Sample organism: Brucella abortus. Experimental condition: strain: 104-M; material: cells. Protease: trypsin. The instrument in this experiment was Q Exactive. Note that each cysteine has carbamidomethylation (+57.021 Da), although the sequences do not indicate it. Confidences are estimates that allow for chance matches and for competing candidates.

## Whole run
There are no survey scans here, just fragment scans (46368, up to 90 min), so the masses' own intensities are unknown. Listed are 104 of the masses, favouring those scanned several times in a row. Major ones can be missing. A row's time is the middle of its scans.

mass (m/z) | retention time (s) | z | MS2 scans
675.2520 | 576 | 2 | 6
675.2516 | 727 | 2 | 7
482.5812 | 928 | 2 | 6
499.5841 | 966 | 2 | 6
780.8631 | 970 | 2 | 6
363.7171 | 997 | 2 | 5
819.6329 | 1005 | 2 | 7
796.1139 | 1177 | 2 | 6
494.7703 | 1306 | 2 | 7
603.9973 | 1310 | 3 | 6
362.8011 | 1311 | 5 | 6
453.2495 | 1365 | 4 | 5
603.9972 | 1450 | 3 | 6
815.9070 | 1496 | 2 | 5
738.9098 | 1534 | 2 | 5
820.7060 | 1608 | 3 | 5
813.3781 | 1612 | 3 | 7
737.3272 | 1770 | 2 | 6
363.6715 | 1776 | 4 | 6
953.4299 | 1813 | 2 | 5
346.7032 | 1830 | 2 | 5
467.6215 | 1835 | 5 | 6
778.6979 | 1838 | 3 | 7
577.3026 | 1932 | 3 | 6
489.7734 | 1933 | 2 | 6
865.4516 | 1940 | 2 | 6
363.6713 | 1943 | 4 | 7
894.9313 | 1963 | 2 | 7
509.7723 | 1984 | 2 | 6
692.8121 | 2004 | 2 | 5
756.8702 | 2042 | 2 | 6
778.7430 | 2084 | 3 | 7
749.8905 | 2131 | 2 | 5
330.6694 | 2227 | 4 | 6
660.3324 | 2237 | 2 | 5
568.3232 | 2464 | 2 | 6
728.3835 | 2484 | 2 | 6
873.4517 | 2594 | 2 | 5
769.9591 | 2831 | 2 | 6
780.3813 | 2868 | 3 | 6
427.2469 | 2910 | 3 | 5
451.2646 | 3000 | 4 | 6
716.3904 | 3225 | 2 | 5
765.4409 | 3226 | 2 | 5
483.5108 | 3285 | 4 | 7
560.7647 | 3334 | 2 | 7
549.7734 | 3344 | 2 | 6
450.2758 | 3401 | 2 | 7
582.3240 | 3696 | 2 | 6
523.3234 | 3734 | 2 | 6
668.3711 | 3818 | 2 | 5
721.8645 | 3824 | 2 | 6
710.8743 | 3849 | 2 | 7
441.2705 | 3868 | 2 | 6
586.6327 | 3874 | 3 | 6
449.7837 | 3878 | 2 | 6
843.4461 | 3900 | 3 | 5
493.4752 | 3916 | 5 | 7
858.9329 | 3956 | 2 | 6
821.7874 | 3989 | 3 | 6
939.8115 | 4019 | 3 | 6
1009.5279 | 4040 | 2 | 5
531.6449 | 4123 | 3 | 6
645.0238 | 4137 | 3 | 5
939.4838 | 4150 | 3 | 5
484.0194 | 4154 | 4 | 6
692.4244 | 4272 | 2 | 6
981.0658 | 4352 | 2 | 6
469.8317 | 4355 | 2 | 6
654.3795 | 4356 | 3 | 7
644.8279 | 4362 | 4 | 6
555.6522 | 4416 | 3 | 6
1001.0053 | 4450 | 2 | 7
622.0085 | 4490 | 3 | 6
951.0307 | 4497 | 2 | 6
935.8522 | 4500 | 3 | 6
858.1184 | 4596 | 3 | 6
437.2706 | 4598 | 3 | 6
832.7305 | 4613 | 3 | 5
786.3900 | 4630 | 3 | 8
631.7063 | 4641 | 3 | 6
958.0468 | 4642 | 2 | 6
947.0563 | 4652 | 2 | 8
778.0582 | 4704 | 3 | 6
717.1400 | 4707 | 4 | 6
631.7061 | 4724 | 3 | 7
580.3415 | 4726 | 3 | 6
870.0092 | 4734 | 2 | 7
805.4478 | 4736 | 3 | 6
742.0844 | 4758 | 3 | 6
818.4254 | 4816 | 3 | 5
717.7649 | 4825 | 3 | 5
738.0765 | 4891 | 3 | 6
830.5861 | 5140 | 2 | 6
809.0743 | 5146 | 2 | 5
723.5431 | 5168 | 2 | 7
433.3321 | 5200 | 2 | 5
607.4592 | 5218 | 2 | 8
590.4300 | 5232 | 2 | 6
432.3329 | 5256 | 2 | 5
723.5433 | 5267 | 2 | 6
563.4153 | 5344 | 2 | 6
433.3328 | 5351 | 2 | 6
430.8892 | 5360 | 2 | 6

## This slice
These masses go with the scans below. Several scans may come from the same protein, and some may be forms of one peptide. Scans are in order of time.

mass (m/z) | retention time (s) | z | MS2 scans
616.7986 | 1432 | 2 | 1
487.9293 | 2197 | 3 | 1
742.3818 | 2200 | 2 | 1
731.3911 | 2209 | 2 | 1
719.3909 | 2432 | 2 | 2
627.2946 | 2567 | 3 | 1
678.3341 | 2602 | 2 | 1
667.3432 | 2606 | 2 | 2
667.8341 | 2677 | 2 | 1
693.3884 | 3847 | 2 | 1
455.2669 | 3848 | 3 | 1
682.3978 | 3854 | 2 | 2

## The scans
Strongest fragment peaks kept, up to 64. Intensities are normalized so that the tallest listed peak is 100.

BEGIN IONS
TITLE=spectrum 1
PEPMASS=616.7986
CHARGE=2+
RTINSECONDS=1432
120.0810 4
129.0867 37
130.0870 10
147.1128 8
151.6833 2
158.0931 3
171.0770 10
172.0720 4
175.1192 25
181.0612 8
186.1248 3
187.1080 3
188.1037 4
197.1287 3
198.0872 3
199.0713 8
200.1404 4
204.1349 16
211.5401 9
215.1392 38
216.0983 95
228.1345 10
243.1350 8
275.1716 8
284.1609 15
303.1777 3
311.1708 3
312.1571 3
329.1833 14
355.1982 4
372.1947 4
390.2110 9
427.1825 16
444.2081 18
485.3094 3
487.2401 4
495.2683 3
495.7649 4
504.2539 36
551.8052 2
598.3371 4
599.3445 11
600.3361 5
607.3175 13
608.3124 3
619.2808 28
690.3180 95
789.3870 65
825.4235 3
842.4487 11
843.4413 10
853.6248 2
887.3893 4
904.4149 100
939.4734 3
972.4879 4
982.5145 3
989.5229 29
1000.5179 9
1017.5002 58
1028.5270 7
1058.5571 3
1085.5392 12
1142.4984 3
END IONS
Peptide: TNLDVADNSGAR 99%
Protein: Large ribosomal subunit protein uL14 (rplN, Q57CR8)
Fragment matches: y(1)+ 175.12, y(3)+ 303.18, y(4)+ 390.21, y(5)+ 504.25, y(6)+ 619.28, y(7)+ 690.32, y(8)+ 789.39, y(9)+ 904.41, y(10)+ 1017.50, b(2)+ 216.10, b(3)+ 329.18, b(4)+ 444.21, y(1)-NH3+ 158.09, y(9)-NH3+ 887.39, b(2)-H2O+ 198.09, b(2)-NH3+ 199.07, b(3)-H2O+ 311.17, b(3)-NH3+ 312.16, b(4)-NH3+ 427.18, a(2)+ 188.10, internal NL-CO 200.14, internal NL 228.13

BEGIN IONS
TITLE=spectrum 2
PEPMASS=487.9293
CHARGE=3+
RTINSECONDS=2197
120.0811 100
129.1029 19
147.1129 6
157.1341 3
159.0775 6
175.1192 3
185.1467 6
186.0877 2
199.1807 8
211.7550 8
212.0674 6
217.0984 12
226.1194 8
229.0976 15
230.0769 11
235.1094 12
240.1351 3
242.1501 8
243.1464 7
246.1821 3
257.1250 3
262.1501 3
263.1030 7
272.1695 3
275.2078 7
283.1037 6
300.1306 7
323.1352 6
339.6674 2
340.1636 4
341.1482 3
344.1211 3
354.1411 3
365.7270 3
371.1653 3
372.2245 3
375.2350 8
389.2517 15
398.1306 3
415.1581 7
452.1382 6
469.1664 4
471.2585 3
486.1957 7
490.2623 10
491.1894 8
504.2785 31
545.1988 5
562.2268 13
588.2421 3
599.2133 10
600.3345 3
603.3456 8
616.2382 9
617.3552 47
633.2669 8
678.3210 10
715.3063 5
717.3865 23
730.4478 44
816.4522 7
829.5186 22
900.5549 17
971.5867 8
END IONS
Peptide: FDNNAAVLIDNKK 99%
Protein: Large ribosomal subunit protein uL14 (rplN, Q57CR8)
Fragment matches: y(1)+ 147.11, y(2)+ 275.21, y(3)+ 389.25, y(4)+ 504.28, y(6)+ 730.45, y(6)++ 365.73, y(7)+ 829.52, y(8)+ 900.55, y(9)+ 971.59, b(2)+ 263.10, b(4)+ 491.19, b(5)+ 562.23, b(6)+ 633.27, y(1)-H2O+ 129.10, y(3)-NH3+ 372.22, b(5)-NH3+ 545.20, b(6)-NH3+ 616.24, b(7)-NH3+ 715.31, a(2)+ 235.11, internal NA 186.09, internal DN 230.08, internal AAV 242.15, internal NK 243.15, internal NAA 257.13, internal NNA 300.13, internal DNN 344.12, internal NNAA 371.17, internal DNNA 415.16, internal IDNK 471.26, imm. F 120.08

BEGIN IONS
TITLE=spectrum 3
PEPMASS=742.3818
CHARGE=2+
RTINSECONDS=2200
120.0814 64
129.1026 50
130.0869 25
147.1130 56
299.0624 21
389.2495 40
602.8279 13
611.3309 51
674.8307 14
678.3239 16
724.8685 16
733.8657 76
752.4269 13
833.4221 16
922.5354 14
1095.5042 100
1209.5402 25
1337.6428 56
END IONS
Against scan 2, the neutral mass is about 21.98 Da heavier. Shared peaks include scan 2's y(1)+ and y(3)+. Shifted by that mass: that scan's y(6)+ to 752.43, y(8)+ to 922.54.
Peptide: FDNNAAVLIDNKK with a sodium ion in place of a proton (+21.982 Da) (unlocalised) 90%
Protein: Large ribosomal subunit protein uL14 (rplN, Q57CR8)
Fragment matches: y(1)+ 147.11, y(3)+ 389.25, y(6)+ 752.43, y(8)+ 922.54, y(11)++ 611.33, b(10)+ 1095.50, b(11)+ 1209.54, b(12)+ 1337.64, y(1)-H2O+ 129.10, y(1)-NH3+ 130.09, precursor-NH3++ 733.87, imm. F 120.08

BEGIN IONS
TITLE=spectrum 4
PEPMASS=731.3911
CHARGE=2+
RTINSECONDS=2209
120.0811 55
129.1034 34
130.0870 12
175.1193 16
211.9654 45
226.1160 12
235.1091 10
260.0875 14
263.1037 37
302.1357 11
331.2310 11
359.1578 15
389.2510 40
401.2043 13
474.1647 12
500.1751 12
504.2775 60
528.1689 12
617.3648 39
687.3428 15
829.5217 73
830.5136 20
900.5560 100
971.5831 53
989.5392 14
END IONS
The same neutral mass as scan 2, at another charge and at about the same time. The peaks in common include scan 2's b(2)+, y(3)+, y(4)+, y(7)+, y(8)+ and y(9)+.
Peptide: FDNNAAVLIDNKK 99%
Protein: Large ribosomal subunit protein uL14 (rplN, Q57CR8)
Fragment matches: y(3)+ 389.25, y(4)+ 504.28, y(5)+ 617.36, y(7)+ 829.52, y(8)+ 900.56, y(9)+ 971.58, b(2)+ 263.10, y(1)-H2O+ 129.10, y(1)-NH3+ 130.09, b(4)-NH3+ 474.16, a(2)+ 235.11, imm. F 120.08

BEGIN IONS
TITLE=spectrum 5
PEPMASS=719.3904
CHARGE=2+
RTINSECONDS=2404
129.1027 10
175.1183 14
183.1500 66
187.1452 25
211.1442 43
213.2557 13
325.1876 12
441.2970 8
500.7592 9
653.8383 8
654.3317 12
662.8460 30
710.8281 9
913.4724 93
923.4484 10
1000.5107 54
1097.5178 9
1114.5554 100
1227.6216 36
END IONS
Peptide: IPINSPAAQEELR 99%
Protein: Type IV secretion system putative outer membrane lipoprotein BruAb2_0058 (BruAb2_0058, P0C536)
Fragment matches: y(1)+ 175.12, y(8)+ 913.47, y(9)+ 1000.51, y(9)++ 500.76, y(10)+ 1114.56, y(11)+ 1227.62, y(12)++ 662.85, b(2)+ 211.14, y(10)-NH3+ 1097.52, y(12)-H2O++ 653.84, y(12)-NH3++ 654.33, a(2)+ 183.15, internal PIN 325.19

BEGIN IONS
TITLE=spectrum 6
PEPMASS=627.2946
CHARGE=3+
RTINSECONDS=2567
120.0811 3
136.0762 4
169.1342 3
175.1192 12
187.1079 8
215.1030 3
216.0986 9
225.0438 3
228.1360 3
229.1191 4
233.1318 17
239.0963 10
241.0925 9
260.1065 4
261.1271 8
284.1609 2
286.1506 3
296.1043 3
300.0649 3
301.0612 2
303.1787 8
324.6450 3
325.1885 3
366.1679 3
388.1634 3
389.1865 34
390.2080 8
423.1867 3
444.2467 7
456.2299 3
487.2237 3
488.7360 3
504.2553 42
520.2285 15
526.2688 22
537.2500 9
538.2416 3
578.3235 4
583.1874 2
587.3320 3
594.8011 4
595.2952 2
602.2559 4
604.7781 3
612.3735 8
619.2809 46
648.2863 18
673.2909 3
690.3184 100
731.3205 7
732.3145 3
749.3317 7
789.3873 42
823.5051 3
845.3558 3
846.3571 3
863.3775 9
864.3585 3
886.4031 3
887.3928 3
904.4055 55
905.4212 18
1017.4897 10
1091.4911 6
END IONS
Compared with scan 1, the neutral mass is about 647.28 Da heavier. Shared peaks include scan 1's y(1)+, y(3)+, y(4)+, y(5)+, y(6)+, y(7)+, y(8)+ and y(10)+. Moved by the same mass: scan 1's b(2)+ to 863.38 (b(7)+ here), b(4)+ to 1091.49 (b(9)+ here).
Peptide: M[Oxidation]IQMQTNLDVADNSGAR 99%
Protein: Large ribosomal subunit protein uL14 (rplN, Q57CR8)
Fragment matches: y(1)+ 175.12, y(3)+ 303.18, y(4)+ 390.21, y(5)+ 504.26, y(6)+ 619.28, y(7)+ 690.32, y(8)+ 789.39, y(10)+ 1017.49, b(2)+ 261.13, b(3)+ 389.19, b(4)+ 520.23, b(5)+ 648.29, b(6)+ 749.33, b(7)+ 863.38, b(9)+ 1091.49, y(3)-NH3+ 286.15, y(5)-NH3+ 487.22, y(6)-NH3+ 602.26, y(7)-NH3+ 673.29, y(9)-H2O+ 886.40, y(9)-NH3+ 887.39, b(3)-CH4SO+ 325.19, b(4)-CH4SO+ 456.23, b(6)-H2O+ 731.32, b(6)-NH3+ 732.31, b(7)-NH3+ 846.36, a(2)+ 233.13, internal DV-CO 187.11, internal DV 215.10, internal TN 216.10, internal NL 228.14, internal LD 229.12, internal QM 260.11, internal QMQ 388.16

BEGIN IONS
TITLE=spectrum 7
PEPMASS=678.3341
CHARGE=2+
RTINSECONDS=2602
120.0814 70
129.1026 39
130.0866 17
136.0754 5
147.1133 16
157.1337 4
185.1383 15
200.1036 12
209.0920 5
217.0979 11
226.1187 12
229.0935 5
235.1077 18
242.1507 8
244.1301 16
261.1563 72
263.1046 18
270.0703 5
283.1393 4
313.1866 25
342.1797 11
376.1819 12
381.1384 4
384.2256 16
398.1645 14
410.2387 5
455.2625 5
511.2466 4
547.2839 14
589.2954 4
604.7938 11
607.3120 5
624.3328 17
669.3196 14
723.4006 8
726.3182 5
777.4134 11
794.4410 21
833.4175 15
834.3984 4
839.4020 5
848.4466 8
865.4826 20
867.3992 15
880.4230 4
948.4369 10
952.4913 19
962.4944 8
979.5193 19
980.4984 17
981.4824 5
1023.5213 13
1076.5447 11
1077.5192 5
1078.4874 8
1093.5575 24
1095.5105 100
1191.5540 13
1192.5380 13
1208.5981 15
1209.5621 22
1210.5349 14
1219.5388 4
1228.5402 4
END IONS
Compared with scan 3, the neutral mass is about 128.10 Da lighter. Shared peaks include that scan's b(10)+, b(11)+ and y(1)+. Moved by the same mass, divided by the ion's charge: that scan's y(3)+ to 261.16 (y(2)+ here), y(6)+ to 624.33 (y(5)+ here), y(8)+ to 794.44 (y(7)+ here), y(11)++ to 547.28 (y(10)++ here).
Peptide: FDNNAAVLIDNK plus a sodium ion in place of a proton (+21.982 Da), site not determined 90%
Protein: Large ribosomal subunit protein uL14 (rplN, Q57CR8)
Fragment matches: y(1)+ 147.11, y(2)+ 261.16, y(3)+ 398.16, y(4)+ 511.25, y(5)+ 624.33, y(6)+ 723.40, y(7)+ 794.44, y(8)+ 865.48, y(9)+ 979.52, y(10)+ 1093.56, y(10)++ 547.28, y(11)+ 1208.60, y(11)++ 604.79, b(2)+ 263.10, b(10)+ 1095.51, b(11)+ 1209.56, y(1)-H2O+ 129.10, y(1)-NH3+ 130.09, y(2)-NH3+ 244.13, y(3)-NH3+ 381.14, y(5)-NH3+ 607.31, y(7)-NH3+ 777.41, y(8)-NH3+ 848.45, y(9)-NH3+ 962.49, y(10)-NH3+ 1076.54, b(10)-NH3+ 1078.49, b(11)-H2O+ 1191.55, b(11)-NH3+ 1192.54, a(2)+ 235.11, precursor-H2O++ 669.32, internal NN 229.09, internal AAV 242.15, imm. F 120.08

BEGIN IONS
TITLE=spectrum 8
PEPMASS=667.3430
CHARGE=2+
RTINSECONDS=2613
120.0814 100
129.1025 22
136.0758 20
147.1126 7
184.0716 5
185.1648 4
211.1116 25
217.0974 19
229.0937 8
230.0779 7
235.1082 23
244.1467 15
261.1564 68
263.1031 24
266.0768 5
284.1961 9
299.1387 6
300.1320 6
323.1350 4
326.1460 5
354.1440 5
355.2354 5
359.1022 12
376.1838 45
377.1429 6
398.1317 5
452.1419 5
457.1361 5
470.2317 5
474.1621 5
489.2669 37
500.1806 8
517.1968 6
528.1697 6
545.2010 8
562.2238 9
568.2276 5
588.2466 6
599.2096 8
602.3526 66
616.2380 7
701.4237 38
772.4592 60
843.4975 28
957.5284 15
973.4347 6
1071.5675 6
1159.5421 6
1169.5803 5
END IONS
Relative to scan 7, this peptide measures about 21.98 Da lighter. Shared peaks include that scan's b(2)+, y(1)+ and y(2)+. Shifted by that mass: scan 7's y(3)+ to 376.18, y(4)+ to 489.27, y(5)+ to 602.35, y(6)+ to 701.42, y(7)+ to 772.46.
Peptide: FDNNAAVLIDNK 99%
Protein: Large ribosomal subunit protein uL14 (rplN, Q57CR8)
Fragment matches: y(1)+ 147.11, y(2)+ 261.16, y(3)+ 376.18, y(4)+ 489.27, y(5)+ 602.35, y(6)+ 701.42, y(7)+ 772.46, y(8)+ 843.50, y(9)+ 957.53, y(10)+ 1071.57, b(2)+ 263.10, b(3)+ 377.14, b(5)+ 562.22, y(1)-H2O+ 129.10, b(4)-NH3+ 474.16, b(5)-NH3+ 545.20, b(6)-NH3+ 616.24, b(11)-H2O+ 1169.58, a(2)+ 235.11, internal NN 229.09, internal DN 230.08, internal AVL 284.20, internal NNA 300.13, internal AAVL 355.24, imm. F 120.08

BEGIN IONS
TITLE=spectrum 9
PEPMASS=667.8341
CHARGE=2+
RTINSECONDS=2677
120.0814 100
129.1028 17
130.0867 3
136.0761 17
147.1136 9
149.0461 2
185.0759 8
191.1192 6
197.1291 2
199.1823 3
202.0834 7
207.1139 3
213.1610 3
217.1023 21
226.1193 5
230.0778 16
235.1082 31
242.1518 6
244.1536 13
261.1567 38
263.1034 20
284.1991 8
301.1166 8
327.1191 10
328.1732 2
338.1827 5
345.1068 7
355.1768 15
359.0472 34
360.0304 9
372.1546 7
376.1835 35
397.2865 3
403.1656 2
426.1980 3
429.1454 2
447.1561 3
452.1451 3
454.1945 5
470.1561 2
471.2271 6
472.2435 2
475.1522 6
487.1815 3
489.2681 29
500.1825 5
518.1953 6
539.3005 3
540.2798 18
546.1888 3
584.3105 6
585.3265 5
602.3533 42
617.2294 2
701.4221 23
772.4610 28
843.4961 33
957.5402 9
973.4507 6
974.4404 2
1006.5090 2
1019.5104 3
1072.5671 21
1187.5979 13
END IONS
Compared with scan 8, the neutral mass is about 0.98 Da heavier. Shared peaks include that scan's y(2)+, y(3)+, y(4)+, y(5)+, y(6)+, y(7)+, y(8)+ and y(9)+. Moved by the same mass: scan 8's y(10)+ to 1072.57.
Peptide: FDN[Deamidated]NAAVLIDNK 98%
Protein: Large ribosomal subunit protein uL14 (rplN, Q57CR8)
Fragment matches: y(1)+ 147.11, y(2)+ 261.16, y(3)+ 376.18, y(4)+ 489.27, y(5)+ 602.35, y(6)+ 701.42, y(7)+ 772.46, y(8)+ 843.50, y(9)+ 957.54, y(10)+ 1072.57, y(11)+ 1187.60, b(2)+ 263.10, y(1)-H2O+ 129.10, y(1)-NH3+ 130.09, y(4)-NH3+ 472.24, y(5)-NH3+ 585.33, b(4)-NH3+ 475.15, b(5)-NH3+ 546.19, a(2)+ 235.11, internal N[Deamidated]N-CO 202.08, internal VL 213.16, internal N[Deamidated]N 230.08, internal AAV 242.15, internal AVL 284.20, internal N[Deamidated]NA 301.12, internal DN[Deamidated]N 345.11, internal N[Deamidated]NAA 372.15, imm. F 120.08

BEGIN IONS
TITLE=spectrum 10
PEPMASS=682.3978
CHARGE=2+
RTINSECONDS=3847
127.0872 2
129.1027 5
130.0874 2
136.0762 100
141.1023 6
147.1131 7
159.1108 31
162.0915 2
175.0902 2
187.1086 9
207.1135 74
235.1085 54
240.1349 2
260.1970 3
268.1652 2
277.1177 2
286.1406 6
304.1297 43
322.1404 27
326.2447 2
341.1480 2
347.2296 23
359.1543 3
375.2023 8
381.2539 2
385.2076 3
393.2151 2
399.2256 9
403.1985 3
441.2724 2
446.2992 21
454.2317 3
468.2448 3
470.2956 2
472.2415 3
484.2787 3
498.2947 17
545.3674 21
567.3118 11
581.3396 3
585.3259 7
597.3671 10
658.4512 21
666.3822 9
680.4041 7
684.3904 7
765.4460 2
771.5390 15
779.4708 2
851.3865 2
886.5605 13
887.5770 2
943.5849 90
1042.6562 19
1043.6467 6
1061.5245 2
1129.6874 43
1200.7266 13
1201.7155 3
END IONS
Peptide: YASVGDIIVVSIK 99%
Protein: Large ribosomal subunit protein uL14 (rplN, Q57CR8)
Fragment matches: y(1)+ 147.11, y(2)+ 260.20, y(3)+ 347.23, y(4)+ 446.30, y(5)+ 545.37, y(6)+ 658.45, y(7)+ 771.54, y(8)+ 886.56, y(9)+ 943.58, y(10)+ 1042.66, y(11)+ 1129.69, y(12)+ 1200.73, b(2)+ 235.11, b(3)+ 322.14, y(1)-H2O+ 129.10, y(1)-NH3+ 130.09, b(3)-H2O+ 304.13, b(4)-H2O+ 403.20, a(2)+ 207.11, internal SV 187.11, internal GDI 286.14, internal IIV 326.24, internal SVGD 359.15, internal VGDI 385.21, internal GDII 399.23, internal DIIV 441.27, imm. Y 136.08

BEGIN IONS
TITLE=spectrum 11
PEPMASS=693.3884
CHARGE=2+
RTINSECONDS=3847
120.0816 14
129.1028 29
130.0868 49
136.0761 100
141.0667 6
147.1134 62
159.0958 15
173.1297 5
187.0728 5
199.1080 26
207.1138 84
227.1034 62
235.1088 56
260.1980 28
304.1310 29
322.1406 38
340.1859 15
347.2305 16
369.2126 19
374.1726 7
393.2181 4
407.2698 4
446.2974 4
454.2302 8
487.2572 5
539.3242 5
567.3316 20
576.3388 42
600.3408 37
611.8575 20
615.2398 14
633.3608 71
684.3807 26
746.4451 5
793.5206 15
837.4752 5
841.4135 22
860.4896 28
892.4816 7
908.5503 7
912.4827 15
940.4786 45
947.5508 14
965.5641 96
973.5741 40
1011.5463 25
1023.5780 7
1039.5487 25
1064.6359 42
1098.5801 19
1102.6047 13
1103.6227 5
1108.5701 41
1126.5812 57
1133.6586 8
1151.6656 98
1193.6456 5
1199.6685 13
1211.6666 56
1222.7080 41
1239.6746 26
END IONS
Against scan 10, this peptide measures about 21.98 Da heavier. Shared peaks include that scan's b(2)+, b(3)+, y(1)+, y(2)+, y(3)+ and y(4)+. Moved by the same mass: that scan's y(8)+ to 908.55, y(9)+ to 965.56, y(10)+ to 1064.64, y(11)+ to 1151.67, y(12)+ to 1222.71.
Peptide: YASVGDIIVVSIK with a sodium ion in place of a proton (+21.982 Da) (unlocalised) 90%
Protein: Large ribosomal subunit protein uL14 (rplN, Q57CR8)
Fragment matches: y(1)+ 147.11, y(2)+ 260.20, y(3)+ 347.23, y(4)+ 446.30, y(8)+ 908.55, y(9)+ 965.56, y(10)+ 1064.64, y(11)+ 1151.67, y(11)++ 576.34, y(12)+ 1222.71, y(12)++ 611.86, b(2)+ 235.11, b(3)+ 322.14, b(6)+ 615.24, b(8)+ 841.41, b(9)+ 940.48, b(10)+ 1039.55, b(11)+ 1126.58, b(12)+ 1239.67, y(1)-H2O+ 129.10, y(1)-NH3+ 130.09, y(9)-H2O+ 947.55, y(11)-H2O+ 1133.66, y(11)-H2O++ 567.33, b(3)-H2O+ 304.13, b(11)-H2O+ 1108.57, a(2)+ 207.11, a(9)+ 912.48, a(10)+ 1011.55, a(11)+ 1098.58, a(12)+ 1211.67, precursor-H2O++ 684.38, imm. Y 136.08

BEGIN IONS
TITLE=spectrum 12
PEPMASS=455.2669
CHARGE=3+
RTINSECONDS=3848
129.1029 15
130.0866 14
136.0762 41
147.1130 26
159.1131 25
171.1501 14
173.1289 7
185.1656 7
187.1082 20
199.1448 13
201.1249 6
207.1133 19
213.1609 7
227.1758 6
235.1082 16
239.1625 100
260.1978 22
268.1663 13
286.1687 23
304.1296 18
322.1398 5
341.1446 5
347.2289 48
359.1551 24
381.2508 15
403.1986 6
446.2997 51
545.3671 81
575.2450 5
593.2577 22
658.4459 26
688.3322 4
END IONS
Same neutral mass as scan 10, at another charge and at about the same time. Recurring here: scan 10's b(2)+, b(3)+, y(1)+, y(2)+, y(3)+, y(4)+, y(5)+ and y(6)+.
Peptide: YASVGDIIVVSIK 99%
Protein: Large ribosomal subunit protein uL14 (rplN, Q57CR8)
Fragment matches: y(1)+ 147.11, y(2)+ 260.20, y(3)+ 347.23, y(4)+ 446.30, y(5)+ 545.37, y(6)+ 658.45, b(2)+ 235.11, b(3)+ 322.14, b(6)+ 593.26, y(1)-H2O+ 129.10, y(1)-NH3+ 130.09, b(3)-H2O+ 304.13, b(4)-H2O+ 403.20, b(6)-H2O+ 575.25, b(7)-H2O+ 688.33, a(2)+ 207.11, internal SV-CO 159.11, internal VV-CO 171.15, internal SI-CO 173.13, internal IV-CO 185.17, internal SV 187.11, internal VV 199.14, internal SI 201.12, internal IV 213.16, internal II 227.18, internal SVGD 359.16, imm. Y 136.08

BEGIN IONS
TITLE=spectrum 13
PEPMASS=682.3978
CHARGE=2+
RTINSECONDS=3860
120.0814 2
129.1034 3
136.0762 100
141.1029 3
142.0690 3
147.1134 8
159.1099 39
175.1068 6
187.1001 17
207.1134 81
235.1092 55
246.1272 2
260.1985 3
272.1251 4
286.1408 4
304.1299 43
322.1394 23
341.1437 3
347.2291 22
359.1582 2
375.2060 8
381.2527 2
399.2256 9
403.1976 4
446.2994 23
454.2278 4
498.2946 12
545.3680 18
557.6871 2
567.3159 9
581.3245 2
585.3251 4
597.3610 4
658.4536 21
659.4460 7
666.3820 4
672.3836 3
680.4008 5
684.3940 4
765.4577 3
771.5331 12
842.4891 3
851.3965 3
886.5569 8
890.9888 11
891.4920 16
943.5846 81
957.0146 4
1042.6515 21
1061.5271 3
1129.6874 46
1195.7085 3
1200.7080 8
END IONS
Same precursor as scan 10 and at about the same time. Shared peaks include that scan's y(5)+, y(6)+, y(7)+, y(8)+, y(9)+, y(10)+, y(11)+ and y(12)+.
Peptide: YASVGDIIVVSIK 99%
Protein: Large ribosomal subunit protein uL14 (rplN, Q57CR8)
Fragment matches: y(1)+ 147.11, y(2)+ 260.20, y(3)+ 347.23, y(4)+ 446.30, y(5)+ 545.37, y(6)+ 658.45, y(7)+ 771.53, y(8)+ 886.56, y(9)+ 943.58, y(10)+ 1042.65, y(11)+ 1129.69, y(12)+ 1200.71, b(2)+ 235.11, b(3)+ 322.14, y(1)-H2O+ 129.10, b(3)-H2O+ 304.13, b(4)-H2O+ 403.20, a(2)+ 207.11, internal VGD 272.13, internal GDI 286.14, internal SVGD 359.16, internal GDII 399.23, imm. Y 136.08

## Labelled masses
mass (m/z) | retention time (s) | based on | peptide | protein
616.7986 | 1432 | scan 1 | TNLDVADNSGAR | rplN
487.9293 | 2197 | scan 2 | FDNNAAVLIDNKK | rplN
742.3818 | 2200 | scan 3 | FDNNAAVLIDNKK with a sodium ion in place of a proton (+21.982 Da); the site is not settled | rplN
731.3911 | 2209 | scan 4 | FDNNAAVLIDNKK | rplN
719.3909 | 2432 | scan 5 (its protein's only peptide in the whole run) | IPINSPAAQEELR | BruAb2_0058 (rests on one peptide)
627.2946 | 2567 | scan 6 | M[Oxidation]IQMQTNLDVADNSGAR | rplN
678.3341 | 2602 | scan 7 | FDNNAAVLIDNK, carrying a sodium ion in place of a proton (+21.982 Da) at an undetermined site | rplN
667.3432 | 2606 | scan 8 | FDNNAAVLIDNK | rplN
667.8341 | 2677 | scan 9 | FDN[Deamidated]NAAVLIDNK | rplN
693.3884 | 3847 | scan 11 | YASVGDIIVVSIK with a sodium ion in place of a proton (+21.982 Da); the site is not settled | rplN
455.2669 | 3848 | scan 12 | YASVGDIIVVSIK | rplN
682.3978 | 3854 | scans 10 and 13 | YASVGDIIVVSIK | rplN

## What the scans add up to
- Scans 1, 2, 3, 4, 6, 7, 8, 9, 10, 11, 12 and 13: 5 peptides of Large ribosomal subunit protein uL14 (rplN, Q57CR8). These scans cover residues 1-17, 32-44 and 79-91 of its 122 residues.